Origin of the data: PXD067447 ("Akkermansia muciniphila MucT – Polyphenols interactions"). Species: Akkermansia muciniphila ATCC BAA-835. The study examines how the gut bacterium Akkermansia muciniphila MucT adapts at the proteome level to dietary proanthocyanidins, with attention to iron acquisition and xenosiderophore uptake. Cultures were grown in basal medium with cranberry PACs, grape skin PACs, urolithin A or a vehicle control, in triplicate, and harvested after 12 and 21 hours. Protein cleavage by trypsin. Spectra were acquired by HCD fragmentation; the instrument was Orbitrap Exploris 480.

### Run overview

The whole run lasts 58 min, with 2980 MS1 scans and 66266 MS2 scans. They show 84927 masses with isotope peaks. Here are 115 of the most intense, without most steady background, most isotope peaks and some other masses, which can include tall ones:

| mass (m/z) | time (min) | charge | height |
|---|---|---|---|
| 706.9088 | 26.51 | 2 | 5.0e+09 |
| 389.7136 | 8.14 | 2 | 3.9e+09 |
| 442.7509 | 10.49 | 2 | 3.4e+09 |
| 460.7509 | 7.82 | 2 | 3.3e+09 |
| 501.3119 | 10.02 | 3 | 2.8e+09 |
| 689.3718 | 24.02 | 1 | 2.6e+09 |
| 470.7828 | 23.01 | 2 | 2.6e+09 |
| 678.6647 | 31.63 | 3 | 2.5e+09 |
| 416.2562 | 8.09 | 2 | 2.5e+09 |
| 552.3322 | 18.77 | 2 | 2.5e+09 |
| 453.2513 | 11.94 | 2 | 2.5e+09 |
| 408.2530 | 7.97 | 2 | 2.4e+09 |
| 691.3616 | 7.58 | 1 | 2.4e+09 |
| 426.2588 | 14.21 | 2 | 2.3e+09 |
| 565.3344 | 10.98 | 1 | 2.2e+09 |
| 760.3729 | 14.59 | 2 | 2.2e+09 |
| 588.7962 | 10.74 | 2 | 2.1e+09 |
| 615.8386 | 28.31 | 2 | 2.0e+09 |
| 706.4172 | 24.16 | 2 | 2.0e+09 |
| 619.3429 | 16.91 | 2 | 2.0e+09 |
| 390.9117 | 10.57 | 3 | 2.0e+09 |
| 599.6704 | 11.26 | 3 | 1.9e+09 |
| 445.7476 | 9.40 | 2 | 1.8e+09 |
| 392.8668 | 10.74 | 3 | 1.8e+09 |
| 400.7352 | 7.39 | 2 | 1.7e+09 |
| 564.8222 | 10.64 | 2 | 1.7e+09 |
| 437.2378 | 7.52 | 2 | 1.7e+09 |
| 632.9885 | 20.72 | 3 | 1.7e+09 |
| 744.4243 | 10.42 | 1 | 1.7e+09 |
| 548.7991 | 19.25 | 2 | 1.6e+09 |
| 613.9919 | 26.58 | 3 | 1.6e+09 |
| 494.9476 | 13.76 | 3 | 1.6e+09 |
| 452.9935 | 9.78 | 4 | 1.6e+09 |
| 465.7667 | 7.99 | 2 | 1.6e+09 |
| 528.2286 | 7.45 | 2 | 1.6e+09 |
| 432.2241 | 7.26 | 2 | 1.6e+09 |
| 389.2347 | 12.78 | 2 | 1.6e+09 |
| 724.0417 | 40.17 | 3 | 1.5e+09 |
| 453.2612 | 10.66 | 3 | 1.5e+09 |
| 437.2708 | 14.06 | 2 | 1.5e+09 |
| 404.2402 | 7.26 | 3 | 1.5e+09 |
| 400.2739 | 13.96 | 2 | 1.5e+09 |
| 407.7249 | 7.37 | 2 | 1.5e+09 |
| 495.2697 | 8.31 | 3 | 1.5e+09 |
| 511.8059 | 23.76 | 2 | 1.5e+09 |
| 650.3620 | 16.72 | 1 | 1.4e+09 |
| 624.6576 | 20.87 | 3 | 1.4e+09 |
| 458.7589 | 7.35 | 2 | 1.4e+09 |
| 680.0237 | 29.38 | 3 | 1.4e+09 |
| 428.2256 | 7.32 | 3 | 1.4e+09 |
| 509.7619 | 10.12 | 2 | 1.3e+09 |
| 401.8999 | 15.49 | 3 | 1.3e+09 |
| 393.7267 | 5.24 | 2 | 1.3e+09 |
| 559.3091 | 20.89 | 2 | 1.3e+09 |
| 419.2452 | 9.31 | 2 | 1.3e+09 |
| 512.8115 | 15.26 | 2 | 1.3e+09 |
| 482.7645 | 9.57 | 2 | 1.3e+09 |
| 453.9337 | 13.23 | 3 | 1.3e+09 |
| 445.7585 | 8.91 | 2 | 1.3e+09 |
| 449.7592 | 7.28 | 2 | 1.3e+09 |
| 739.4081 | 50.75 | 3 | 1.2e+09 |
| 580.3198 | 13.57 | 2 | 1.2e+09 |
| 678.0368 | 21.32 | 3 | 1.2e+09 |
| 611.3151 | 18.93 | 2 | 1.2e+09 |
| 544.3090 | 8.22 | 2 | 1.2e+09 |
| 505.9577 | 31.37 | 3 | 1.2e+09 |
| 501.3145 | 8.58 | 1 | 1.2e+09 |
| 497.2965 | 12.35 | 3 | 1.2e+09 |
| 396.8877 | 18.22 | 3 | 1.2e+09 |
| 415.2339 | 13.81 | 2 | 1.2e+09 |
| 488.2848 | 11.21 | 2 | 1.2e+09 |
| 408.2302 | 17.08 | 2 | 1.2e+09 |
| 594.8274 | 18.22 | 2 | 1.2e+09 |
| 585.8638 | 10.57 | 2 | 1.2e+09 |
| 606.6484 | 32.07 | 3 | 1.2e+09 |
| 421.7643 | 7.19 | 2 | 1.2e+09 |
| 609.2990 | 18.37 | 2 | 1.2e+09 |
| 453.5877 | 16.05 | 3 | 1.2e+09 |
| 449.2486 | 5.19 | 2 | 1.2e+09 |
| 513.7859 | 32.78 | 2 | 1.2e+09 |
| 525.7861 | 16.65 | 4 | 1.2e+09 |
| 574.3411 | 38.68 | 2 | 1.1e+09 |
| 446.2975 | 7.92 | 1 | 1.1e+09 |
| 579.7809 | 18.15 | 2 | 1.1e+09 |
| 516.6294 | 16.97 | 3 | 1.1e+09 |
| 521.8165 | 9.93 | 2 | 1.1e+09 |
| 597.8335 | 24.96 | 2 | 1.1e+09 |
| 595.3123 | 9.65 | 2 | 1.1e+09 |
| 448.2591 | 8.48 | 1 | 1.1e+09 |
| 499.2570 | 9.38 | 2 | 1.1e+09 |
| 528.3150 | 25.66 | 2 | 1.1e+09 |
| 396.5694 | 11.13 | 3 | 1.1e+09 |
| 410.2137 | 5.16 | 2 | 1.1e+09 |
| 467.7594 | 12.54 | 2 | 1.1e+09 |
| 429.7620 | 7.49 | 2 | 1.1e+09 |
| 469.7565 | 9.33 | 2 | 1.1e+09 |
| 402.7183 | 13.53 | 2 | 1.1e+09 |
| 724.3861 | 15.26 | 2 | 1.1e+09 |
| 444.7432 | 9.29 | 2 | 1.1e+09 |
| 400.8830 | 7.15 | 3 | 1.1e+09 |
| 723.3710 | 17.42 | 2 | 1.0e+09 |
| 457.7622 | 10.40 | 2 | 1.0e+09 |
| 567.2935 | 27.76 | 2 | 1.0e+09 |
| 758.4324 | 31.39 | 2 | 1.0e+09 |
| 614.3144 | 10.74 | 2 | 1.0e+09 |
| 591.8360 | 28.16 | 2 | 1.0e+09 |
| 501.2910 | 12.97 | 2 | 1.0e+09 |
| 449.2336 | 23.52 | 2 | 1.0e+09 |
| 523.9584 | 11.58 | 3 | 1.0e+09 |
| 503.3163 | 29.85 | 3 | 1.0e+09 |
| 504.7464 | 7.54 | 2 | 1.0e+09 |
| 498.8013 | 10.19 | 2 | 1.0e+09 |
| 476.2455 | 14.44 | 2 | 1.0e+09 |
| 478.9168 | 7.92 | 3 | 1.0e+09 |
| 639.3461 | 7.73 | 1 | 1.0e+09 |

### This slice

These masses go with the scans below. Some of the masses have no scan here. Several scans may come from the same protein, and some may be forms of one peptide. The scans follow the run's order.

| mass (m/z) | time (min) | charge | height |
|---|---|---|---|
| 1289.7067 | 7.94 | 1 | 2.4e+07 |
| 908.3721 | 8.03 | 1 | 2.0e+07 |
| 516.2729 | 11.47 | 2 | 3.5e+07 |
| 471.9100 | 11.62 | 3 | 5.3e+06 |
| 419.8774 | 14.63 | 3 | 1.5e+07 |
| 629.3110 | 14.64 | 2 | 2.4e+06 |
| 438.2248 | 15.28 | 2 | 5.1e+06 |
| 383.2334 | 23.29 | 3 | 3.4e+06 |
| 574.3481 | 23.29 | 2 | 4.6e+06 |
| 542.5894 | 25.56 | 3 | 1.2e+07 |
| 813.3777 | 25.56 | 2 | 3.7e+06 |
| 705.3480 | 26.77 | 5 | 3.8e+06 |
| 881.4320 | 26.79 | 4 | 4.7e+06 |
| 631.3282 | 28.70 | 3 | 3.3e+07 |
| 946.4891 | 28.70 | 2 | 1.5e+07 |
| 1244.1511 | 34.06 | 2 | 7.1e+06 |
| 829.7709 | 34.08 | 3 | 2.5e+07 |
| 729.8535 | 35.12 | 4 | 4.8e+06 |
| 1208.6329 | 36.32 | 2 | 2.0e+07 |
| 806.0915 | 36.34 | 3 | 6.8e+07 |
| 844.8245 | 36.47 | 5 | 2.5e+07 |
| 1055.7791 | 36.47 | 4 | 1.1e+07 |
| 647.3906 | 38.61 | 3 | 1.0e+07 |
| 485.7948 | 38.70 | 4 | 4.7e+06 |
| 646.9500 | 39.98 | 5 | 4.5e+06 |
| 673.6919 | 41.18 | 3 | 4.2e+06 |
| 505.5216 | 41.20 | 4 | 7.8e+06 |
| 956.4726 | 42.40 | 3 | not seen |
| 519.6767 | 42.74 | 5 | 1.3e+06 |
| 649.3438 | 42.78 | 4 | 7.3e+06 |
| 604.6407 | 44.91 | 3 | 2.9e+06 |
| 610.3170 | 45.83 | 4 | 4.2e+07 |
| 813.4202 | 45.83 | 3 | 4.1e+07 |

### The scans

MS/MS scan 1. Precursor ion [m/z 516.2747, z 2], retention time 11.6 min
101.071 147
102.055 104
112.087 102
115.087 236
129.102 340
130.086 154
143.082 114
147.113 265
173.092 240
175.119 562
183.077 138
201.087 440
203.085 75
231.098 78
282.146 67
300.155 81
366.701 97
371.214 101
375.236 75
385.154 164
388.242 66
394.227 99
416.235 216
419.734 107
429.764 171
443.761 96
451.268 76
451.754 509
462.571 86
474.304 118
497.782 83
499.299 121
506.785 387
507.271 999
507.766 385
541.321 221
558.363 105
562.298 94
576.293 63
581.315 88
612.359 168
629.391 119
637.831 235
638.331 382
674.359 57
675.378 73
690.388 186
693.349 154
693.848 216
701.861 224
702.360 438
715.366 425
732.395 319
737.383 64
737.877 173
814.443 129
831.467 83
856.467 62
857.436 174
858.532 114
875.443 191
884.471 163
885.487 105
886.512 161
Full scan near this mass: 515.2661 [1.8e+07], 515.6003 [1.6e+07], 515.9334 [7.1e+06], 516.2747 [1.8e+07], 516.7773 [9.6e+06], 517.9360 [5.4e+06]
Fragment ions: {"175.119": "y1", "388.242": "y3", "629.391": "y6", "732.395": "y7", "366.701": "y7²⁺", "831.467": "y8", "416.235": "y8²⁺", "451.754": "y9²⁺", "201.087": "b2", "300.155": "b3", "857.436": "b9", "371.214": "y3-NH3", "541.321": "y5-NH3", "612.359": "y6-NH3", "715.366": "y7-NH3", "814.443": "y8-NH3", "183.077": "b2-H2O", "282.146": "b3-H2O", "385.154": "b4-H2O", "102.055": "a1", "173.092": "a2", "507.271": "parent-H2O²⁺", "507.766": "parent-NH3²⁺", "203.085": "internal VC", "112.087": "imm. R-NH3"}
Suggested sequence: EAVCAGIGRR
Estimated confidence: high
Alternatives: none in contention

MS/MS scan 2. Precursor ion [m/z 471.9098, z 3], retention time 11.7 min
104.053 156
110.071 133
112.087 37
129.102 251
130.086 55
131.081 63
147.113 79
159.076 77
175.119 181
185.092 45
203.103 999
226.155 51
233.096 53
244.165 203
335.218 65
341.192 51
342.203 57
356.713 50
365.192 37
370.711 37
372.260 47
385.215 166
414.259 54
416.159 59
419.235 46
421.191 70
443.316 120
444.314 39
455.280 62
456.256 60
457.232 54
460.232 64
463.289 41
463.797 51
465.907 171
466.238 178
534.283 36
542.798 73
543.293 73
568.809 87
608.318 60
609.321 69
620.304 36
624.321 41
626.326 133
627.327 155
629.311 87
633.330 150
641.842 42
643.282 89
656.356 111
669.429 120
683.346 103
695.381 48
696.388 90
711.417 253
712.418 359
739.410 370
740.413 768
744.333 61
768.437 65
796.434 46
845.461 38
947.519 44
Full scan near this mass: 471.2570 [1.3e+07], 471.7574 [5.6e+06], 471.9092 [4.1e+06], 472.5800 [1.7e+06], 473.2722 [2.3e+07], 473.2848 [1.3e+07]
Fragment ions: {"175.119": "y1", "342.203": "y7³⁺", "385.215": "y8³⁺", "641.842": "y9²⁺", "620.304": "b9²⁺", "568.809": "y8-NH3²⁺", "633.330": "y9-NH3²⁺", "233.096": "a2", "465.907": "parent-H2O³⁺", "466.238": "parent-NH3³⁺", "104.053": "imm. M", "110.071": "imm. H", "112.087": "imm. R-NH3"}
Suggested sequence: MEERWHTLRR
Estimated confidence: low
Alternatives: none in contention

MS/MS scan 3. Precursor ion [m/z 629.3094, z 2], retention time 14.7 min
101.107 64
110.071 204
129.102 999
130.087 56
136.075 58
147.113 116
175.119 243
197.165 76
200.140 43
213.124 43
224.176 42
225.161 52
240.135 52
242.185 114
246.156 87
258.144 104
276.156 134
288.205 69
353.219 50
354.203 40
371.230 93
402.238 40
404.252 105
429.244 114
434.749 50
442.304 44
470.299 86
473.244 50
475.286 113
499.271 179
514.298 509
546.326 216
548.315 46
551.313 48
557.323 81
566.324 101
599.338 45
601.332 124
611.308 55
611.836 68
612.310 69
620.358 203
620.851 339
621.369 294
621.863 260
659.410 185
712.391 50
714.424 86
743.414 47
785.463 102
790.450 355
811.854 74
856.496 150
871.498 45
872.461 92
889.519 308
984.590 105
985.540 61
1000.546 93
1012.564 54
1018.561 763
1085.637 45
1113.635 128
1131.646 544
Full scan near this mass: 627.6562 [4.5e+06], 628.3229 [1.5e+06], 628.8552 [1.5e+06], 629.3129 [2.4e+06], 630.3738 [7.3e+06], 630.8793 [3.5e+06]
Fragment ions: {"175.119": "y1", "288.205": "y2", "712.391": "y5", "434.749": "y6²⁺", "499.271": "y7²⁺", "110.071": "imm. H"}
Suggested sequence: MEERWHTLR
Estimated confidence: fairly high
Alternatives: none in contention

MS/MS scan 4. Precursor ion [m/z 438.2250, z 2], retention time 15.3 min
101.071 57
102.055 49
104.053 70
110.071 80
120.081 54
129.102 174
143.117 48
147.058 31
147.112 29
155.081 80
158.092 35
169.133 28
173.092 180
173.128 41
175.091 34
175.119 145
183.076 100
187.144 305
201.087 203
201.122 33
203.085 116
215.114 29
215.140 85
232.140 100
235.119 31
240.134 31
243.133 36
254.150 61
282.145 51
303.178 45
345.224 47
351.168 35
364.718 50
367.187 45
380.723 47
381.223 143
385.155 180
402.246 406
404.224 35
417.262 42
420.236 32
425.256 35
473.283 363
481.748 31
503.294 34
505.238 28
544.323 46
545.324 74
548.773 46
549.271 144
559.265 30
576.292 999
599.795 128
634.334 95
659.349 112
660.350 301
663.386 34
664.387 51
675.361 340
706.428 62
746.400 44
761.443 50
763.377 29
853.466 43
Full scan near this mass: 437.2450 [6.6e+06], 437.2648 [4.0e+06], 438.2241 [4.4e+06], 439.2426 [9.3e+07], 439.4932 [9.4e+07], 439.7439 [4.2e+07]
Relative to scan 1, this peptide measures about 156.10 Da lighter. Shared peaks include scan 1's b2 and y1. Moved by the same mass: scan 1's y3 to 232.140 (y2 here), y6 to 473.283 (y5 here), y7 to 576.292 (y6 here), y8 to 675.361 (y7 here).
Fragment ions: {"175.119": "y1", "232.140": "y2", "345.224": "y3", "402.246": "y4", "473.283": "y5", "576.292": "y6", "675.361": "y7", "746.400": "y8", "201.087": "b2", "158.092": "y1-NH3", "215.114": "y2-NH3", "559.265": "y6-NH3", "183.076": "b2-H2O", "282.145": "b3-H2O", "385.155": "b4-H2O", "102.055": "a1", "173.092": "a2", "175.091": "internal VC-CO", "203.085": "internal VC"}
Suggested sequence: EAVCAGIGR
Estimated confidence: high
Alternatives: none in contention

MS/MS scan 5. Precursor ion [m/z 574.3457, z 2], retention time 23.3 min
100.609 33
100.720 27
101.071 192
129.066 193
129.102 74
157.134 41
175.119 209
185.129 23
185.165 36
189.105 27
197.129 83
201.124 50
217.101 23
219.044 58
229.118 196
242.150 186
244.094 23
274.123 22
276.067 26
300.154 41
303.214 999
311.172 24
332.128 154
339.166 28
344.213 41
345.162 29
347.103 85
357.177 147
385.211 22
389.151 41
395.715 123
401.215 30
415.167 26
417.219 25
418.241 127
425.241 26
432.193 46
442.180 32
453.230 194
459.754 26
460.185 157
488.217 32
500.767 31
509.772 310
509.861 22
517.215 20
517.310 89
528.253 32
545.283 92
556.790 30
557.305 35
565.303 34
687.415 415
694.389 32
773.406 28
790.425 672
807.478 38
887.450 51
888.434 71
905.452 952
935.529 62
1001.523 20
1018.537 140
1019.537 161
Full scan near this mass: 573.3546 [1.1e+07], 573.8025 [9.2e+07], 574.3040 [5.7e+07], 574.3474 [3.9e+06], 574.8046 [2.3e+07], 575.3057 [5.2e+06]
Fragment ions: {"175.119": "y1", "418.241": "y3", "694.389": "y5", "807.478": "y6", "935.529": "y7", "401.215": "y3-NH3", "459.754": "y7-NH3²⁺", "185.165": "a2", "101.071": "imm. Q"}
Suggested sequence: VIQLYLKDR
Estimated confidence: fairly high
Alternatives: none in contention
Likely interfering peptide: GALDCLGVDKR [z=2] - b2 129.066, b3 242.150, y2 303.214, b4 357.177, b5 460.185, y4 517.310, y6 687.415, y7 790.425, y8 905.452, y9 1018.537

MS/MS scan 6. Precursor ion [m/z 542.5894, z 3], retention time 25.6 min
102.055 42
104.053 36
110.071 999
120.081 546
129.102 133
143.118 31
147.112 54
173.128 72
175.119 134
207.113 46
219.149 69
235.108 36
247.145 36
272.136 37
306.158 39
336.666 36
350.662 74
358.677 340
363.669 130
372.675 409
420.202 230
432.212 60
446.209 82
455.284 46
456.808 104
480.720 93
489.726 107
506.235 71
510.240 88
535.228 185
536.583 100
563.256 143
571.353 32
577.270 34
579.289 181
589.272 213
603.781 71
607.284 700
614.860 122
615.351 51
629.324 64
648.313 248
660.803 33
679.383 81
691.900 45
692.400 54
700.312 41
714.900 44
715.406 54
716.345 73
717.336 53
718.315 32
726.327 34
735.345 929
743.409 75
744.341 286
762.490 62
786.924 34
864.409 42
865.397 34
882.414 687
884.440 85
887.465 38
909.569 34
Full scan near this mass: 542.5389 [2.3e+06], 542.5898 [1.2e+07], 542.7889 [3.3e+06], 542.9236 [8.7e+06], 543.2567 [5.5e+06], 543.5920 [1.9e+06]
Fragment ions: {"175.119": "y1", "306.158": "y2", "420.202": "y3", "535.228": "y4", "648.313": "y5", "735.345": "y6", "882.414": "y7", "510.240": "y8²⁺", "272.136": "b2", "506.235": "b4", "607.284": "b5", "744.341": "b6", "372.675": "b6²⁺", "446.209": "b7²⁺", "489.726": "b8²⁺", "603.781": "b10²⁺", "660.803": "b11²⁺", "726.327": "b12²⁺", "717.336": "y6-H2O", "718.315": "y6-NH3", "864.409": "y7-H2O", "589.272": "b5-H2O", "363.669": "b6-H2O²⁺", "480.720": "b8-H2O²⁺", "579.289": "a5", "716.345": "a6", "536.583": "parent-H2O³⁺", "207.113": "internal FS-CO", "235.108": "internal FS", "104.053": "imm. M", "110.071": "imm. H", "120.081": "imm. F"}
Suggested sequence: RDFSTHFSLDNMR
Estimated confidence: high
Alternatives: none in contention

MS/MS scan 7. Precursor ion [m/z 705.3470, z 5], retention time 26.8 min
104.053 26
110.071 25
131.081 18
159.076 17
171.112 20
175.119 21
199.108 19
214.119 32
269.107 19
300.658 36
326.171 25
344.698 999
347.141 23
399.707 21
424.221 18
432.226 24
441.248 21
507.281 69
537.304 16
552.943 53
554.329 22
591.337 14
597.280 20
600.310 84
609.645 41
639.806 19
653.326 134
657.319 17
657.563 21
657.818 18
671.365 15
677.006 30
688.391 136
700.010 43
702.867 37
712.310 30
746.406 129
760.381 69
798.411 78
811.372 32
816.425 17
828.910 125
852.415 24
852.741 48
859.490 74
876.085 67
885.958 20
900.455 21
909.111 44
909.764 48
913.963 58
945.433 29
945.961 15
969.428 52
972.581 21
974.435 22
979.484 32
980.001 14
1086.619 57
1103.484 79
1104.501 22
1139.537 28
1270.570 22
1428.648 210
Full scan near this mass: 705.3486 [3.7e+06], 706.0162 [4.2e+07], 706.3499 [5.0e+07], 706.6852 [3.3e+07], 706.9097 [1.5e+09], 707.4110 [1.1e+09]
Fragment ions: {"175.119": "y1", "432.226": "y4", "600.310": "y6", "300.658": "y6²⁺", "798.411": "y8", "399.707": "y8²⁺", "269.107": "b2", "657.319": "b12²⁺", "852.415": "b22³⁺", "876.085": "b23³⁺", "909.111": "b24³⁺", "104.053": "imm. M", "110.071": "imm. H", "657.818": "b12²⁺ 13C"}
Suggested sequence: HMAGMGDKVTVWNRTPREDFPEAVPTPADAAR
Estimated confidence: fairly high
Alternatives: none in contention

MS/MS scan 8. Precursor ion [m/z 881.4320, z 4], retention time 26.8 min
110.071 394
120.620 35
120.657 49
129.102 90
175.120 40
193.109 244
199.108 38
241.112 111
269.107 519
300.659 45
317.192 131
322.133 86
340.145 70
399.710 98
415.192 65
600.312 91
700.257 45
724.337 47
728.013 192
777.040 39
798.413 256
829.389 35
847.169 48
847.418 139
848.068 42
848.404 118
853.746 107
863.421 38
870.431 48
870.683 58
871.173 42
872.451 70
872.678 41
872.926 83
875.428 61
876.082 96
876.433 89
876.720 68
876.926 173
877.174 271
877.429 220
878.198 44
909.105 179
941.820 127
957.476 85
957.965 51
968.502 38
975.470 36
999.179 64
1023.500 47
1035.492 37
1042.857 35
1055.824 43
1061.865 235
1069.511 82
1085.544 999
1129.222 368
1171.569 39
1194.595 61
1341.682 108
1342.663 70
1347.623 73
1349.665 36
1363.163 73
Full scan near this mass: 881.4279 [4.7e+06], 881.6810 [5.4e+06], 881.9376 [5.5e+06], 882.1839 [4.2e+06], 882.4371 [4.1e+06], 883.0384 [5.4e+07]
The same neutral mass as scan 7, in a different charge state and at about the same time. Shared peaks include scan 7's b2, b23³⁺, b24³⁺, y1, y6, y6²⁺, y8 and y8²⁺.
Fragment ions: {"175.120": "y1", "317.192": "y3", "600.312": "y6", "300.659": "y6²⁺", "798.413": "y8", "399.710": "y8²⁺", "1341.682": "y13", "941.820": "y25³⁺", "999.179": "y27³⁺", "1042.857": "y28³⁺", "1061.865": "y29³⁺", "1085.544": "y30³⁺", "1129.222": "y31³⁺", "847.169": "y31⁴⁺", "269.107": "b2", "340.145": "b3", "700.257": "b7", "728.013": "b19³⁺", "777.040": "b20³⁺", "876.082": "b23³⁺", "1363.163": "b24²⁺", "909.105": "b24³⁺", "1069.511": "b29³⁺", "415.192": "y4-NH3", "322.133": "b3-H2O", "241.112": "a2", "876.926": "parent-H2O⁴⁺", "877.174": "parent-NH3⁴⁺", "199.108": "internal TP", "110.071": "imm. H", "847.418": "y31⁴⁺ 13C", "877.429": "parent-NH3⁴⁺ 13C"}
Suggested sequence: HMAGMGDKVTVWNRTPREDFPEAVPTPADAAR
Estimated confidence: fairly high
Alternatives: none in contention

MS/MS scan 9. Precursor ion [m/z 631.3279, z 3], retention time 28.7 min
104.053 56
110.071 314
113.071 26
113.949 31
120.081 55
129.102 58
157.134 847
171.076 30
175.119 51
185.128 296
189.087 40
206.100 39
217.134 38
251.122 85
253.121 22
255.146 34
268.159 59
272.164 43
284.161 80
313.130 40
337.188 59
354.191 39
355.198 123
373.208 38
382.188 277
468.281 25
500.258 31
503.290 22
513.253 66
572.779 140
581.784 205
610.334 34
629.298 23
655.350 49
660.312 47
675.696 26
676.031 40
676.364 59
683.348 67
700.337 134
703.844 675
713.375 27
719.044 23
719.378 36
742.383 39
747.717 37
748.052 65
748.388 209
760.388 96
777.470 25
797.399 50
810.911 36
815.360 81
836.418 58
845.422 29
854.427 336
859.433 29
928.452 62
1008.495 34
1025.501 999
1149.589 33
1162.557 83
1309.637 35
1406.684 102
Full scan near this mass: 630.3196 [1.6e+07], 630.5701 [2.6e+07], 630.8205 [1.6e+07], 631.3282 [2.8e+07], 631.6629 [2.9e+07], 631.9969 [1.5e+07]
Fragment ions: {"175.119": "y1", "500.258": "y4", "629.298": "y5", "700.337": "y6", "815.360": "y7", "928.452": "y8", "1025.501": "y9", "513.253": "y9²⁺", "1162.557": "y10", "581.784": "y10²⁺", "1309.637": "y11", "1406.684": "y12", "703.844": "y12²⁺", "760.388": "y13²⁺", "854.427": "y15²⁺", "185.128": "b2", "272.164": "b3", "373.208": "b4", "810.911": "b15²⁺", "859.433": "b16²⁺", "255.146": "y2-NH3", "572.779": "y10-H2O²⁺", "845.422": "y15-H2O²⁺", "355.198": "b4-H2O", "468.281": "b5-H2O", "157.134": "a2", "171.076": "internal ST-H2O", "189.087": "internal ST", "382.188": "internal PFH", "110.071": "imm. H", "120.081": "imm. F"}
Suggested sequence: AISTIPFHPLDAENNPR
Estimated confidence: high
Alternatives: none in contention

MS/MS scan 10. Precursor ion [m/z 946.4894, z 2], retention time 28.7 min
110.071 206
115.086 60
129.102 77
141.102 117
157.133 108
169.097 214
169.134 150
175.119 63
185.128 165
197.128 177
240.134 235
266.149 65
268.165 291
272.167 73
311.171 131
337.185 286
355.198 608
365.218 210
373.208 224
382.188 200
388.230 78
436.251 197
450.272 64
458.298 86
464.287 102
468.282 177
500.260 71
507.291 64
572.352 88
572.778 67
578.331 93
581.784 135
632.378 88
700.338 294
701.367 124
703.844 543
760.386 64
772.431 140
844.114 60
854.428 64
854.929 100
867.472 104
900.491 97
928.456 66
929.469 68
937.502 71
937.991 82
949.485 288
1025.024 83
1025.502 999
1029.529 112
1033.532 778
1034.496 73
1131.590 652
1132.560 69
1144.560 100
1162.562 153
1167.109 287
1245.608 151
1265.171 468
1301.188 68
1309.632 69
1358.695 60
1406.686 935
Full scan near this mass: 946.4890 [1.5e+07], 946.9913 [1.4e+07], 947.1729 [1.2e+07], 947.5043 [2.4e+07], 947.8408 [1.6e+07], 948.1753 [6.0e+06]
The same neutral mass as scan 9, at another charge and at about the same time. Shared peaks include that scan's y9, y10, y10²⁺, y11, y12, y12²⁺, y13²⁺ and y15²⁺.
Fragment ions: {"175.119": "y1", "500.260": "y4", "700.338": "y6", "928.456": "y8", "1025.502": "y9", "1162.562": "y10", "581.784": "y10²⁺", "1309.632": "y11", "1406.686": "y12", "703.844": "y12²⁺", "760.386": "y13²⁺", "854.428": "y15²⁺", "185.128": "b2", "373.208": "b4", "867.472": "b8", "1144.560": "y10-H2O", "572.778": "y10-H2O²⁺", "355.198": "b4-H2O", "468.282": "b5-H2O", "157.133": "a2", "382.188": "internal PFH", "110.071": "imm. H", "854.929": "y15²⁺ 13C"}
Suggested sequence: AISTIPFHPLDAENNPR
Estimated confidence: high
Alternatives: none in contention
Likely interfering peptide: AAPAPVAPVPAPAKNELTDEQAEAIAAAR [z=3] - b3 240.134, b4 311.171, y4 388.230, b6 507.291, y6 572.352, b7 578.331, y8 772.431, y9 900.491, y10 1029.529, y12 1245.608, y13 1358.695

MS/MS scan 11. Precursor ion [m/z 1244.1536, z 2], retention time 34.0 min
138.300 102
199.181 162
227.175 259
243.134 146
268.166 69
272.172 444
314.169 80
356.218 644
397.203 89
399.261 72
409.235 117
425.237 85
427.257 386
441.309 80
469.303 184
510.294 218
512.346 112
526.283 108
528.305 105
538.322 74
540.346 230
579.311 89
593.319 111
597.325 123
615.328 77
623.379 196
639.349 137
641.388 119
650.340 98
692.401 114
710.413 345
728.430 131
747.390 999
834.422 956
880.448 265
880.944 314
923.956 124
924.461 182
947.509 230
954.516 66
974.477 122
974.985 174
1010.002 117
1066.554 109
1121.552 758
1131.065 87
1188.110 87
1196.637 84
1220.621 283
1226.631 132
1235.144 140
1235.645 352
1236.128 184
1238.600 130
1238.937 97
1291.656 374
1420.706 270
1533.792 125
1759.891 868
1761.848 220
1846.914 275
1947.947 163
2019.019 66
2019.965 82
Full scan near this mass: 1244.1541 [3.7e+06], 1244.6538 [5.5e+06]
Fragment ions: {"272.172": "y2", "409.235": "y3", "593.319": "y5", "650.340": "y6", "747.390": "y7", "834.422": "y8", "947.509": "y9", "1121.552": "y10", "1220.621": "y11", "1291.656": "y12", "1420.706": "y13", "1533.792": "y14", "1759.891": "y16", "880.448": "y16²⁺", "1846.914": "y17", "923.956": "y17²⁺", "1947.947": "y18", "974.477": "y18²⁺", "2019.019": "y19", "1010.002": "y19²⁺", "1066.554": "y20²⁺", "1131.065": "y21²⁺", "227.175": "b2", "356.218": "b3", "469.303": "b4", "540.346": "b5", "641.388": "b6", "728.430": "b7", "954.516": "b9", "1196.637": "b11", "623.379": "b6-H2O", "710.413": "b7-H2O", "199.181": "a2", "441.309": "a4", "512.346": "a5", "1235.144": "parent-H2O²⁺", "1235.645": "parent-NH3²⁺", "243.134": "internal LE", "314.169": "internal ELA", "427.257": "internal LELA", "880.944": "y16²⁺ 13C", "924.461": "y17²⁺ 13C", "974.985": "y18²⁺ 13C"}
Suggested sequence: ILELATSPELEAVC[Propionamide]ISPGPSHPR
Estimated confidence: fairly high
Alternatives: none in contention

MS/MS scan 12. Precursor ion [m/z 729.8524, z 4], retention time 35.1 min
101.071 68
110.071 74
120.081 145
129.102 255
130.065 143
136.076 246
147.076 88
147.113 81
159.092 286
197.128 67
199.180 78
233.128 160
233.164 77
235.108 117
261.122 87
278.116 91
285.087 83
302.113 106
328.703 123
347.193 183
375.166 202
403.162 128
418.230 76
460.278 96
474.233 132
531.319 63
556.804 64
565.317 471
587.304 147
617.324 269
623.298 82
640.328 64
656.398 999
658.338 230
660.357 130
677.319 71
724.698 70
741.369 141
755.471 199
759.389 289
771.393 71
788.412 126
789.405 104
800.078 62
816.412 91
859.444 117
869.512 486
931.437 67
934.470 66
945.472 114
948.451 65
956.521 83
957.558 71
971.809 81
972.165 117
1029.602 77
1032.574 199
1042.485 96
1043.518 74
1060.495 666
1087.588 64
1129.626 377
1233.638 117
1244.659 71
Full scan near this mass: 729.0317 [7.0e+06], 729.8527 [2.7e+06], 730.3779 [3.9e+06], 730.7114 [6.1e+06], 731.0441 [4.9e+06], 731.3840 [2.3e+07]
Fragment ions: {"147.113": "y1", "347.193": "y3", "418.230": "y4", "531.319": "y5", "660.357": "y6", "788.412": "y7", "859.444": "y8", "934.470": "y24³⁺", "129.102": "y1-H2O", "771.393": "y7-NH3", "235.108": "a2", "101.071": "imm. Q", "110.071": "imm. H", "120.081": "imm. F", "136.076": "imm. Y"}
Suggested sequence: DFSTHFSLDNMRKDSIYAQELAAEK
Estimated confidence: fairly high
Alternatives: none in contention
Likely interfering peptide: KDETLATWDPYNVPVIAEK [z=3] - y4 460.278, b5 587.304, y6 656.398, b6 658.338, y7 755.471, b7 759.389, y8 869.512, b8 945.472, y9 1032.574, b9 1060.495, y10 1129.626, y11 1244.659

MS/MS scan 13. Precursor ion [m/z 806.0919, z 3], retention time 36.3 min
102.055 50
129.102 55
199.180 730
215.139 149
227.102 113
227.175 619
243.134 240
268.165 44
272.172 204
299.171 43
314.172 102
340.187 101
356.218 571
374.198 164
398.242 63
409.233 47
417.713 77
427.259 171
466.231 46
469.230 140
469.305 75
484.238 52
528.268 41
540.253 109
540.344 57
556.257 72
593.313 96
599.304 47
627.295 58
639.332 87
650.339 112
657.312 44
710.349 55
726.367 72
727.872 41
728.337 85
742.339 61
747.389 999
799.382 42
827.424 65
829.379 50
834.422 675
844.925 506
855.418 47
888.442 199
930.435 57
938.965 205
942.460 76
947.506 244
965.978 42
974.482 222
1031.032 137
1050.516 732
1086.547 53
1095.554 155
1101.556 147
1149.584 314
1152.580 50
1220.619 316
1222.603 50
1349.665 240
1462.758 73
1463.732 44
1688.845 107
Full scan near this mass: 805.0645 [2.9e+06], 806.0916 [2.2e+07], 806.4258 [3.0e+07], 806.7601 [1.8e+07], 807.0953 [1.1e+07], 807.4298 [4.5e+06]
Relative to scan 11, this peptide measures about 71.04 Da lighter. Recurring here: that scan's b5, y2, y3, y5, y6, y7, y8 and y9. Shifted by that mass: scan 11's y10 to 1050.516, y11 to 1149.584, y12 to 1220.619, y13 to 1349.665, y14 to 1462.758.
Fragment ions: {"272.172": "y2", "409.233": "y3", "593.313": "y5", "650.339": "y6", "747.389": "y7", "374.198": "y7²⁺", "834.422": "y8", "417.713": "y8²⁺", "947.506": "y9", "1050.516": "y10", "1149.584": "y11", "1220.619": "y12", "1349.665": "y13", "1462.758": "y14", "1688.845": "y16", "844.925": "y16²⁺", "888.442": "y17²⁺", "938.965": "y18²⁺", "974.482": "y19²⁺", "1031.032": "y20²⁺", "1095.554": "y21²⁺", "227.175": "b2", "356.218": "b3", "469.305": "b4", "540.344": "b5", "965.978": "y19-NH3²⁺", "1086.547": "y21-H2O²⁺", "199.180": "a2", "215.139": "internal LE-CO", "227.102": "internal PE", "243.134": "internal LE", "314.172": "internal ELA", "340.187": "internal PEL", "427.259": "internal LELA", "469.230": "internal PELE", "639.332": "internal PELEAV", "102.055": "imm. E"}
Suggested sequence: ILELATSPELEAVCISPGPSHPR
Estimated confidence: high
Alternatives: none in contention

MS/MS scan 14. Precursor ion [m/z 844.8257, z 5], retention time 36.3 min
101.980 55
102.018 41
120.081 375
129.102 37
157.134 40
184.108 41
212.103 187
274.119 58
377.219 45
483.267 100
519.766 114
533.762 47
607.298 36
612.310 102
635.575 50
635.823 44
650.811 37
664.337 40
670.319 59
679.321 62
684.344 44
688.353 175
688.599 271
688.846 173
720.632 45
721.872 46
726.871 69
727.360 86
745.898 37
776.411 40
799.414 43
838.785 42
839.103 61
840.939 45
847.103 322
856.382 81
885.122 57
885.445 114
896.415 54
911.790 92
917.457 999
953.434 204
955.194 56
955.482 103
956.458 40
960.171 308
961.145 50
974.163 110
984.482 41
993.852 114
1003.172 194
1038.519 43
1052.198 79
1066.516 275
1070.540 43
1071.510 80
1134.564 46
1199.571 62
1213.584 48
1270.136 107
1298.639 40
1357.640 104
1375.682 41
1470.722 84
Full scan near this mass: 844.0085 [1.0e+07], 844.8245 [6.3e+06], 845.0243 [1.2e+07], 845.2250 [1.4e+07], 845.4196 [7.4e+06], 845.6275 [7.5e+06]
Fragment ions: {"483.267": "y4", "612.310": "y5", "856.382": "y7", "984.482": "y8", "1071.510": "y9", "1199.571": "y10", "1298.639": "y11", "799.414": "y14²⁺", "1270.136": "y22²⁺", "847.103": "y22³⁺", "885.122": "y23³⁺", "1375.682": "y24²⁺", "917.457": "y24³⁺", "974.163": "y26³⁺", "1003.172": "y27³⁺", "1052.198": "y28³⁺", "896.415": "b9", "953.434": "b10", "1066.516": "b11", "533.762": "b11²⁺", "1213.584": "b12", "607.298": "b12²⁺", "650.811": "b13²⁺", "1357.640": "b14", "679.321": "b14²⁺", "1470.722": "b15", "670.319": "b14-H2O²⁺", "726.871": "b15-H2O²⁺", "1038.519": "a11", "184.108": "internal PN-CO", "212.103": "internal PN", "120.081": "imm. F"}
Suggested sequence: SSDIIHDGAGLFSGLPNPMTVGRYHSLVVQSKEDEPNPR
Estimated confidence: fairly high
Alternatives: none in contention

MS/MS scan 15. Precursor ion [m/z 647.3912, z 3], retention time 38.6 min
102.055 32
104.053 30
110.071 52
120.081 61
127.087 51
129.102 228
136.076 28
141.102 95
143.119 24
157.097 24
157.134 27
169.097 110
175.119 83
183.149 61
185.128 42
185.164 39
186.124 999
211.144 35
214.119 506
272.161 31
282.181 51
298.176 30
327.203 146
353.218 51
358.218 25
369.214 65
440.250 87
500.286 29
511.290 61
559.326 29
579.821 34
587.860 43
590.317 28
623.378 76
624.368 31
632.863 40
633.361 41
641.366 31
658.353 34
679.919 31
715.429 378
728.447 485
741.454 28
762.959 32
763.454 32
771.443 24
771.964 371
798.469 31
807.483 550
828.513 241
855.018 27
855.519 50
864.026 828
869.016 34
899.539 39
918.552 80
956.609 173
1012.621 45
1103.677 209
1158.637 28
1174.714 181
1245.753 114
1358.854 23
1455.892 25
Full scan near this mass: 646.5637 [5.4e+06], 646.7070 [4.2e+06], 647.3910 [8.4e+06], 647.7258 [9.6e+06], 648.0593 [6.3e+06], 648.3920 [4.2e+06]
Fragment ions: {"175.119": "y1", "715.429": "y6", "358.218": "y6²⁺", "828.513": "y7", "956.609": "y8", "1103.677": "y9", "1174.714": "y10", "587.860": "y10²⁺", "1245.753": "y11", "623.378": "y11²⁺", "679.919": "y12²⁺", "1455.892": "y13", "728.447": "y13²⁺", "771.964": "y14²⁺", "807.483": "y15²⁺", "864.026": "y16²⁺", "214.119": "b2", "327.203": "b3", "762.959": "y14-H2O²⁺", "763.454": "y14-NH3²⁺", "855.018": "y16-H2O²⁺", "855.519": "y16-NH3²⁺", "186.124": "a2", "157.134": "internal IA-CO", "183.149": "internal PL-CO", "185.128": "internal IA", "211.144": "internal PL", "272.161": "internal IAS", "282.181": "internal PLA", "298.176": "internal SPL", "353.218": "internal PLAA", "369.214": "internal IASP", "500.286": "internal PLAAF", "104.053": "imm. M", "120.081": "imm. F"}
Suggested sequence: NVIASPLAAFKLPLMAKR
Estimated confidence: high
Alternatives: none in contention

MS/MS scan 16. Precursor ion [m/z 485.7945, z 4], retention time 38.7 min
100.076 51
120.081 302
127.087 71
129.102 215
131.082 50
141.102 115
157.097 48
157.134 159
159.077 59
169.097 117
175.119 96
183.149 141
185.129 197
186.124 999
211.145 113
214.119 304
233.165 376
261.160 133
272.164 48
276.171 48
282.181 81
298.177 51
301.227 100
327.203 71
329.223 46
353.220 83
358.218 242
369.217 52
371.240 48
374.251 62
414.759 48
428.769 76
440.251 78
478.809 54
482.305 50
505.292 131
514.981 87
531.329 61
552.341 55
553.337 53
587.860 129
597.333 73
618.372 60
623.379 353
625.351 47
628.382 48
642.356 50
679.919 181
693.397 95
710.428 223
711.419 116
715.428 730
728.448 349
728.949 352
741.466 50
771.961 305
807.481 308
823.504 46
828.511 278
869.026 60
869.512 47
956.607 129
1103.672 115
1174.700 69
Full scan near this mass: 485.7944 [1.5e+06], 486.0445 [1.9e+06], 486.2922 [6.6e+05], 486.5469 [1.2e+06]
The same neutral mass as scan 15, in a different charge state and at about the same time. Shared peaks include scan 15's y8, y9, y10²⁺, y11²⁺, y12²⁺, y13²⁺, y14²⁺ and y15²⁺.
Fragment ions: {"175.119": "y1", "374.251": "y3", "505.292": "y4", "618.372": "y5", "715.428": "y6", "358.218": "y6²⁺", "828.511": "y7", "414.759": "y7²⁺", "956.607": "y8", "478.809": "y8²⁺", "1103.672": "y9", "552.341": "y9²⁺", "587.860": "y10²⁺", "623.379": "y11²⁺", "679.919": "y12²⁺", "728.448": "y13²⁺", "771.961": "y14²⁺", "514.981": "y14³⁺", "807.481": "y15²⁺", "214.119": "b2", "327.203": "b3", "186.124": "a2", "131.082": "internal AS-CO", "157.134": "internal IA-CO", "159.077": "internal AS", "183.149": "internal PL-CO", "185.129": "internal IA", "211.145": "internal PL", "276.171": "internal FK", "282.181": "internal PLA", "298.177": "internal SPL", "353.220": "internal PLAA", "628.382": "internal PLAAFK", "120.081": "imm. F", "728.949": "y13²⁺ 13C"}
Suggested sequence: NVIASPLAAFKLPLMAKR
Estimated confidence: high
Alternatives: none in contention

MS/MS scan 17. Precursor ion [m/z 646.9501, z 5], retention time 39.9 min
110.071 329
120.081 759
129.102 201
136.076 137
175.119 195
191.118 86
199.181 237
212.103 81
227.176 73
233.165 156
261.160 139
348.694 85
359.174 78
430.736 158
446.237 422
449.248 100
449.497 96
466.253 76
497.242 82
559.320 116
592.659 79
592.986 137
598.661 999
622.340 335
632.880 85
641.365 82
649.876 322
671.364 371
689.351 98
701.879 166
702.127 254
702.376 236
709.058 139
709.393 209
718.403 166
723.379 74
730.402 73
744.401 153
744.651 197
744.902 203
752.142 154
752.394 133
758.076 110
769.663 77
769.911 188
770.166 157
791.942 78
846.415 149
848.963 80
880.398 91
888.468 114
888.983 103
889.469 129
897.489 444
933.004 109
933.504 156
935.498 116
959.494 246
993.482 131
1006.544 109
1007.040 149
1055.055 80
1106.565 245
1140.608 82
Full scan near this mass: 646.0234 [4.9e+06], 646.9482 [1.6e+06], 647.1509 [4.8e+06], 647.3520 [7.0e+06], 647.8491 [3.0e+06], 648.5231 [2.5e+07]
Fragment ions: {"175.119": "y1", "649.876": "y11²⁺", "718.403": "y12²⁺", "791.942": "y13²⁺", "848.963": "y14²⁺", "897.489": "y15²⁺", "598.661": "y15³⁺", "933.004": "y16²⁺", "622.340": "y16³⁺", "1006.544": "y17²⁺", "671.364": "y17³⁺", "709.058": "y18³⁺", "758.076": "y19³⁺", "227.176": "b2", "959.494": "b8", "1106.565": "b9", "641.365": "y11-NH3²⁺", "888.983": "y15-NH3²⁺", "723.379": "b6-H2O", "199.181": "a2", "212.103": "internal PN", "233.165": "internal FL-CO", "261.160": "internal FL", "359.174": "internal PNF", "110.071": "imm. H", "120.081": "imm. F", "709.393": "y18³⁺ 13C", "933.504": "y16²⁺ 13C", "1007.040": "y17²⁺ 13C"}
Suggested sequence: LLDERNFAFLFAPNFHPSFRNVGPIRR
Estimated confidence: fairly high
Alternatives: none in contention

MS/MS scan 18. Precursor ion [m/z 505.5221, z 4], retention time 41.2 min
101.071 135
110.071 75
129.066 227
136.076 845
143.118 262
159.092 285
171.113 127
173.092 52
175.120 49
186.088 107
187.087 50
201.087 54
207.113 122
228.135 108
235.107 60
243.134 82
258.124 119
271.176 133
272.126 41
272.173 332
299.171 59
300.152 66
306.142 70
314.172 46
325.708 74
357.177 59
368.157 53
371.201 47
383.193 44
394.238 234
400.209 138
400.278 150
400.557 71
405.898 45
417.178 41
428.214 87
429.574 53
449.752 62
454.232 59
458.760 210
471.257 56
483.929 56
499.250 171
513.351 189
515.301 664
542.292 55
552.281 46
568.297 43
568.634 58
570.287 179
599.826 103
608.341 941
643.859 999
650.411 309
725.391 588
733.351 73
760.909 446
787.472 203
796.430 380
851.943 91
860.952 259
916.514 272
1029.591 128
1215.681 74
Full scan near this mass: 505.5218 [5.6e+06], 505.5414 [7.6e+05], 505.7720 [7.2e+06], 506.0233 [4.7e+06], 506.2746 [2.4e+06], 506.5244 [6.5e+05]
Fragment ions: {"175.120": "y1", "272.173": "y2", "513.351": "y4", "650.411": "y5", "325.708": "y5²⁺", "787.472": "y6", "394.238": "y6²⁺", "916.514": "y7", "458.760": "y7²⁺", "1029.591": "y8", "515.301": "y8²⁺", "1215.681": "y9", "608.341": "y9²⁺", "405.898": "y9³⁺", "643.859": "y10²⁺", "429.574": "y10³⁺", "725.391": "y11²⁺", "483.929": "y11³⁺", "760.909": "y12²⁺", "796.430": "y13²⁺", "860.952": "y14²⁺", "129.066": "b2", "186.088": "b3", "299.171": "b4", "428.214": "b5", "499.250": "b6", "570.287": "b7", "733.351": "b8", "449.752": "y7-H2O²⁺", "599.826": "y9-NH3²⁺", "851.943": "y14-H2O²⁺", "552.281": "b7-H2O", "101.071": "a2", "271.176": "a4", "471.257": "a6", "542.292": "a7", "143.118": "internal GL-CO", "171.113": "internal GL", "173.092": "internal EA-CO", "201.087": "internal EA", "207.113": "internal AY-CO", "228.135": "internal GGL", "235.107": "internal AY", "243.134": "internal LE", "258.124": "internal AW", "272.126": "internal EAA", "306.142": "internal AAY", "314.172": "internal LEA", "357.177": "internal GGLE", "110.071": "imm. H", "136.076": "imm. Y", "159.092": "imm. W"}
Suggested sequence: AGGLEAAYAWIEHHLKPR
Estimated confidence: high
Alternatives: none in contention

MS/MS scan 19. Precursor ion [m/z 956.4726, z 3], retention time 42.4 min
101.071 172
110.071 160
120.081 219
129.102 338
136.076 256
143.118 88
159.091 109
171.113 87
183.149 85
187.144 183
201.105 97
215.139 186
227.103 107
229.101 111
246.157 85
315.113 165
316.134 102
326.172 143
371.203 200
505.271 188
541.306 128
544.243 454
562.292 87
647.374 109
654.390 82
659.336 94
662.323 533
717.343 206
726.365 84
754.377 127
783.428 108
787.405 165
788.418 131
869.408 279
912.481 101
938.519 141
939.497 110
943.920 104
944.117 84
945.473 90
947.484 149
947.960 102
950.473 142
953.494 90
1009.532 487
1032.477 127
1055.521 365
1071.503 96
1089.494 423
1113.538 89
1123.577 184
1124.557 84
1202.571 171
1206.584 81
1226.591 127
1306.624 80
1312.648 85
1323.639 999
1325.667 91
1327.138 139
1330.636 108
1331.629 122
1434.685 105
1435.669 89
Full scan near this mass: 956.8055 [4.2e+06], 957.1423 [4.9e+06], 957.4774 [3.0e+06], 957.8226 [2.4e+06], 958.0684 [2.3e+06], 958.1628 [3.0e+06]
Fragment ions: {"371.203": "y3", "541.306": "y5", "654.390": "y6", "912.481": "y8", "1009.532": "y9", "505.271": "y9²⁺", "1123.577": "y10", "562.292": "y10²⁺", "1226.591": "y11", "1323.639": "y12", "662.323": "y12²⁺", "1055.521": "y19²⁺", "1327.138": "y24²⁺", "215.139": "b2", "129.102": "y1-H2O", "1306.624": "y12-NH3", "717.343": "y13-H2O²⁺", "187.144": "a2", "950.473": "parent-H2O³⁺", "143.118": "internal GI-CO", "171.113": "internal GI", "201.105": "internal PM-CO", "227.103": "internal PE", "229.101": "internal PM", "315.113": "internal PCN", "316.134": "internal PMS", "326.172": "internal LDP", "544.243": "internal PMSLD", "659.336": "internal PLDYGI", "101.071": "imm. Q", "110.071": "imm. H", "136.076": "imm. Y"}
Suggested sequence: LTPMSLDPLDYGIQPCNPEELAVHSK
Estimated confidence: fairly high
Alternatives: none in contention

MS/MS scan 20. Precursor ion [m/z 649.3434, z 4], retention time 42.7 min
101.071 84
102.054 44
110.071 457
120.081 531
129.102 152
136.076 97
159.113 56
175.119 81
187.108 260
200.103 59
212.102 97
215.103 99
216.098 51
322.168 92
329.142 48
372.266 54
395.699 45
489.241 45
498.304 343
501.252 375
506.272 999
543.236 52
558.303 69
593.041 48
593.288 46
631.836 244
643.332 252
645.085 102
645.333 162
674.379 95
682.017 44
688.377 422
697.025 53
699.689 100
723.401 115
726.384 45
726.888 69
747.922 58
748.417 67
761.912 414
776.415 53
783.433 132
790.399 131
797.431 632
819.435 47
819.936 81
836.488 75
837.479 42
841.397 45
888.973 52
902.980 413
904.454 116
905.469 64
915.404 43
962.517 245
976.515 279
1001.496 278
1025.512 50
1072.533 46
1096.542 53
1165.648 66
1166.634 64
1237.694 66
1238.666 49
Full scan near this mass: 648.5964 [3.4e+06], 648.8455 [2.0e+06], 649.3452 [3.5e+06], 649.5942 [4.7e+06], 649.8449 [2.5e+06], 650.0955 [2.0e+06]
Fragment ions: {"175.119": "y1", "506.272": "y4", "643.332": "y5", "322.168": "y5²⁺", "790.399": "y6", "395.699": "y6²⁺", "1001.496": "y8", "501.252": "y8²⁺", "1072.533": "y9", "699.689": "y17³⁺", "498.304": "b4", "558.303": "b9²⁺", "631.836": "b10²⁺", "688.377": "b11²⁺", "761.912": "b12²⁺", "797.431": "b13²⁺", "902.980": "b15²⁺", "976.515": "b16²⁺", "697.025": "b17³⁺", "489.241": "y4-NH3", "645.085": "parent-NH3⁴⁺", "212.102": "internal PN", "102.054": "imm. E", "110.071": "imm. H", "120.081": "imm. F", "645.333": "parent-NH3⁴⁺ 13C"}
Suggested sequence: RLLDERNFAFLFAPNFHPSFR
Estimated confidence: high
Alternatives: none in contention

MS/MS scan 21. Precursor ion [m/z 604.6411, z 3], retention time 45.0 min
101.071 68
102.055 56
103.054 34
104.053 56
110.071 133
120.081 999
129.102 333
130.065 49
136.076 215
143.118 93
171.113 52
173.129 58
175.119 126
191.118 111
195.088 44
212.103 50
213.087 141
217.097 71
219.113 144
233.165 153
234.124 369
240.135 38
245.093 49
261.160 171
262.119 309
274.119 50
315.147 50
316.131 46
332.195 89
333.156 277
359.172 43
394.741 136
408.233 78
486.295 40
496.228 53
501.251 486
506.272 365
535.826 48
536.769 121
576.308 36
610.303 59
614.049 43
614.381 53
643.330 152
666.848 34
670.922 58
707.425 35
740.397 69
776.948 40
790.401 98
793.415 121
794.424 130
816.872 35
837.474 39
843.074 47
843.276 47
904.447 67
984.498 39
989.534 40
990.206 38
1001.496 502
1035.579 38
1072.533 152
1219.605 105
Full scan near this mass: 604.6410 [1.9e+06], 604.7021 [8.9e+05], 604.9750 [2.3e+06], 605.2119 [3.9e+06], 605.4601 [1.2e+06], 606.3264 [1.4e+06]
Compared with scan 20, the neutral mass is about 782.44 Da lighter. Shared peaks include scan 20's y1, y4, y5, y6, y8, y8²⁺ and y9.
Fragment ions: {"175.119": "y1", "506.272": "y4", "643.330": "y5", "790.401": "y6", "904.447": "y7", "1001.496": "y8", "501.251": "y8²⁺", "1072.533": "y9", "536.769": "y9²⁺", "1219.605": "y10", "610.303": "y10²⁺", "666.848": "y11²⁺", "262.119": "b2", "333.156": "b3", "245.093": "b2-NH3", "315.147": "b3-H2O", "316.131": "b3-NH3", "234.124": "a2", "191.118": "internal FA-CO", "212.103": "internal PN", "219.113": "internal FA", "233.165": "internal FL-CO", "261.160": "internal FL", "332.195": "internal AFL", "359.172": "internal PNF", "496.228": "internal PNFH", "110.071": "imm. H", "120.081": "imm. F"}
Suggested sequence: NFAFLFAPNFHPSFR
Estimated confidence: high
Alternatives: none in contention

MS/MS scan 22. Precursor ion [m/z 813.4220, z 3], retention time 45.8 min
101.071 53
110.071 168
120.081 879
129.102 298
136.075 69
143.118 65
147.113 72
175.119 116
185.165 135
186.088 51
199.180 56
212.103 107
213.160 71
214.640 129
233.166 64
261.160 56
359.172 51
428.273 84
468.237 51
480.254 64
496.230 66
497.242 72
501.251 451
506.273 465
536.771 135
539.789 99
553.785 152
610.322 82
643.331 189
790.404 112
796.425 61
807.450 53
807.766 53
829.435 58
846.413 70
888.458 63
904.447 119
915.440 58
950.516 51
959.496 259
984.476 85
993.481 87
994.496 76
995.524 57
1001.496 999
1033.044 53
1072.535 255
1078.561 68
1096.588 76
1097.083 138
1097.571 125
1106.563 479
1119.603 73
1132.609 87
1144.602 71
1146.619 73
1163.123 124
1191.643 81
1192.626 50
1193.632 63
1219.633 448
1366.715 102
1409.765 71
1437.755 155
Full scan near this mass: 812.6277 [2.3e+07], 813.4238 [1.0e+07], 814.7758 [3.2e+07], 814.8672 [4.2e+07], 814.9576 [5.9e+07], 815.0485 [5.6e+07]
Against scan 20, the neutral mass is about 156.10 Da lighter. Shared peaks include that scan's y1, y4, y5, y6, y8, y8²⁺ and y9. Shifted by that mass, divided by the ion's charge: that scan's b9²⁺ to 480.254 (b8²⁺ here), b10²⁺ to 553.785 (b9²⁺ here), b11²⁺ to 610.322 (b10²⁺ here).
Fragment ions: {"175.119": "y1", "506.273": "y4", "643.331": "y5", "790.404": "y6", "904.447": "y7", "1001.496": "y8", "501.251": "y8²⁺", "1072.535": "y9", "536.771": "y9²⁺", "888.458": "b7", "959.496": "b8", "480.254": "b8²⁺", "1106.563": "b9", "553.785": "b9²⁺", "610.322": "b10²⁺", "1366.715": "b11", "1437.755": "b12", "984.476": "y8-NH3", "199.180": "a2", "1409.765": "a12", "1219.633": "parent²⁺", "212.103": "internal PN", "233.166": "internal FL-CO", "261.160": "internal FL", "359.172": "internal PNF", "496.230": "internal PNFH", "110.071": "imm. H", "120.081": "imm. F"}
Suggested sequence: LLDERNFAFLFAPNFHPSFR
Estimated confidence: high
Alternatives: none in contention

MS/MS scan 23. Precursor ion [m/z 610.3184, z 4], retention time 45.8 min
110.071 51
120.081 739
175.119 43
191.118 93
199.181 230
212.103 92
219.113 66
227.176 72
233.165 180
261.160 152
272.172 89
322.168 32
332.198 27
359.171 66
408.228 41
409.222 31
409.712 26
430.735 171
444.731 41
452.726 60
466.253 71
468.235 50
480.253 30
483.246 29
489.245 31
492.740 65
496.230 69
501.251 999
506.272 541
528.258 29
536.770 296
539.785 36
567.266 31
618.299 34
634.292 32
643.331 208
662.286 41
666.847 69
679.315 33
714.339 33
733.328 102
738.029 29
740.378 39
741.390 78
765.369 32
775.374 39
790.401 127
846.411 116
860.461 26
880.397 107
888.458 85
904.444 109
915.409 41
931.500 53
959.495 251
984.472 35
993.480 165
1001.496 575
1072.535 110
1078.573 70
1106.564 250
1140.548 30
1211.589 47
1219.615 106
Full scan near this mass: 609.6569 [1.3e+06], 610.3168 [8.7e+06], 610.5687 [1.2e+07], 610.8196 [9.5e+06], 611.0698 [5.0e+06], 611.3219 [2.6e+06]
The same neutral mass as scan 22, in a different charge state and at about the same time. Recurring here: that scan's y4, y5, y6, y7, y8, y8²⁺, y9 and y9²⁺.
Fragment ions: {"175.119": "y1", "409.222": "y3", "506.272": "y4", "643.331": "y5", "322.168": "y5²⁺", "790.401": "y6", "904.444": "y7", "452.726": "y7²⁺", "1001.496": "y8", "501.251": "y8²⁺", "1072.535": "y9", "536.770": "y9²⁺", "666.847": "y11²⁺", "740.378": "y12²⁺", "738.029": "y18³⁺", "227.176": "b2", "741.390": "b6", "888.458": "b7", "444.731": "b7²⁺", "959.495": "b8", "480.253": "b8²⁺", "1106.564": "b9", "489.245": "y4-NH3", "984.472": "y8-NH3", "492.740": "y8-NH3²⁺", "528.258": "y9-NH3²⁺", "199.181": "a2", "860.461": "a7", "931.500": "a8", "1078.573": "a9", "191.118": "internal FA-CO", "212.103": "internal PN", "219.113": "internal FA", "233.165": "internal FL-CO", "261.160": "internal FL", "332.198": "internal AFL", "359.171": "internal PNF", "408.228": "internal FLF", "496.230": "internal PNFH", "110.071": "imm. H", "120.081": "imm. F"}
Suggested sequence: LLDERNFAFLFAPNFHPSFR
Estimated confidence: high
Alternatives: none in contention

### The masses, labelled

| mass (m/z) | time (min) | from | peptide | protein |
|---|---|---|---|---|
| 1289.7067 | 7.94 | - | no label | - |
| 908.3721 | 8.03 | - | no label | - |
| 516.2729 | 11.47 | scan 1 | EAVCAGIGRR | trpD |
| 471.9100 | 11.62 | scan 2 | MEERWHTLRR (uncertain) | Uncharacterized protein (B2UPT9), if the peptide is right |
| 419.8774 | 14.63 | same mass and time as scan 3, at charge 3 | MEERWHTLR | Uncharacterized protein (B2UPT9) |
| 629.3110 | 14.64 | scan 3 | MEERWHTLR | Uncharacterized protein (B2UPT9) |
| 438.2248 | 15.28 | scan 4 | EAVCAGIGR | trpD |
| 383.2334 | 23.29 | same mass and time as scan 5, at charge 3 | VIQLYLKDR | 6-phosphogluconate dehydrogenase NAD-binding (B2UNP1) |
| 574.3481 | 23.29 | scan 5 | VIQLYLKDR | 6-phosphogluconate dehydrogenase NAD-binding (B2UNP1) |
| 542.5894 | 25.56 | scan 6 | RDFSTHFSLDNMR | 6-phosphogluconate dehydrogenase NAD-binding (B2UNP1) |
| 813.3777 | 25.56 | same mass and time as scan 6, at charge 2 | RDFSTHFSLDNMR | 6-phosphogluconate dehydrogenase NAD-binding (B2UNP1) |
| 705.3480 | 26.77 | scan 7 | HMAGMGDKVTVWNRTPREDFPEAVPTPADAAR | 6-phosphogluconate dehydrogenase NAD-binding (B2UNP1) |
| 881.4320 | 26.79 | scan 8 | HMAGMGDKVTVWNRTPREDFPEAVPTPADAAR | 6-phosphogluconate dehydrogenase NAD-binding (B2UNP1) |
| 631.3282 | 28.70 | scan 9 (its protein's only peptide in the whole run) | AISTIPFHPLDAENNPR | PA14 domain-containing protein (B2UKP3) (rests on one peptide) |
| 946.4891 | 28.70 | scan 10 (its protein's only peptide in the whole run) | AISTIPFHPLDAENNPR | PA14 domain-containing protein (B2UKP3) (rests on one peptide) |
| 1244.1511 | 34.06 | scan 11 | ILELATSPELEAVC[Propionamide]ISPGPSHPR | trpD |
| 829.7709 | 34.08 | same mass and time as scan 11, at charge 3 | ILELATSPELEAVC[Propionamide]ISPGPSHPR | trpD |
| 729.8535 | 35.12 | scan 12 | DFSTHFSLDNMRKDSIYAQELAAEK | 6-phosphogluconate dehydrogenase NAD-binding (B2UNP1) |
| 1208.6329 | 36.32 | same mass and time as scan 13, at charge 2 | ILELATSPELEAVCISPGPSHPR | trpD |
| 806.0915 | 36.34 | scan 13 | ILELATSPELEAVCISPGPSHPR | trpD |
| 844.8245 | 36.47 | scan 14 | SSDIIHDGAGLFSGLPNPMTVGRYHSLVVQSKEDEPNPR | trpD |
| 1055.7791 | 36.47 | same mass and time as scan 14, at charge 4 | SSDIIHDGAGLFSGLPNPMTVGRYHSLVVQSKEDEPNPR | trpD |
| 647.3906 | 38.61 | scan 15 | NVIASPLAAFKLPLMAKR | 6-phosphogluconate dehydrogenase NAD-binding (B2UNP1) |
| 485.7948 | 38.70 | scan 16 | NVIASPLAAFKLPLMAKR | 6-phosphogluconate dehydrogenase NAD-binding (B2UNP1) |
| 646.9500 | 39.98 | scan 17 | LLDERNFAFLFAPNFHPSFRNVGPIRR | trpD |
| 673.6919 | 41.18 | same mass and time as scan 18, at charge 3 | AGGLEAAYAWIEHHLKPR | Uncharacterized protein (B2UPT9) |
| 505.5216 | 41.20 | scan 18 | AGGLEAAYAWIEHHLKPR | Uncharacterized protein (B2UPT9) |
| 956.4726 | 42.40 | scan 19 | LTPMSLDPLDYGIQPCNPEELAVHSK | trpD |
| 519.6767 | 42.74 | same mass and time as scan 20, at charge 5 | RLLDERNFAFLFAPNFHPSFR | trpD |
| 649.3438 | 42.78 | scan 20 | RLLDERNFAFLFAPNFHPSFR | trpD |
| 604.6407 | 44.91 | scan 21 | NFAFLFAPNFHPSFR | trpD |
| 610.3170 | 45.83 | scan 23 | LLDERNFAFLFAPNFHPSFR | trpD |
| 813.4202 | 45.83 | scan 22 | LLDERNFAFLFAPNFHPSFR | trpD |

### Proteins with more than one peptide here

- Scans 1, 4, 11, 13, 14, 17, 19, 20, 21, 22 and 23: 9 peptides of Anthranilate phosphoribosyltransferase (trpD, B2ULG6). These scans cover residues 36-58, 105-143, 339-366, 442-467 and 516-525 of its 530 residues.
- Scans 3 and 18: 2 peptides of Uncharacterized protein (Amuc_2160, B2UPT9). These scans cover residues 72-98 of its 103 residues. Scan 2 may belong here too.
- Scans 5, 6, 7, 8, 12, 15 and 16: 5 peptides of 6-phosphogluconate dehydrogenase NAD-binding (Amuc_1944, B2UNP1). These scans cover residues 30-61, 65-73 and 211-253 of its 288 residues.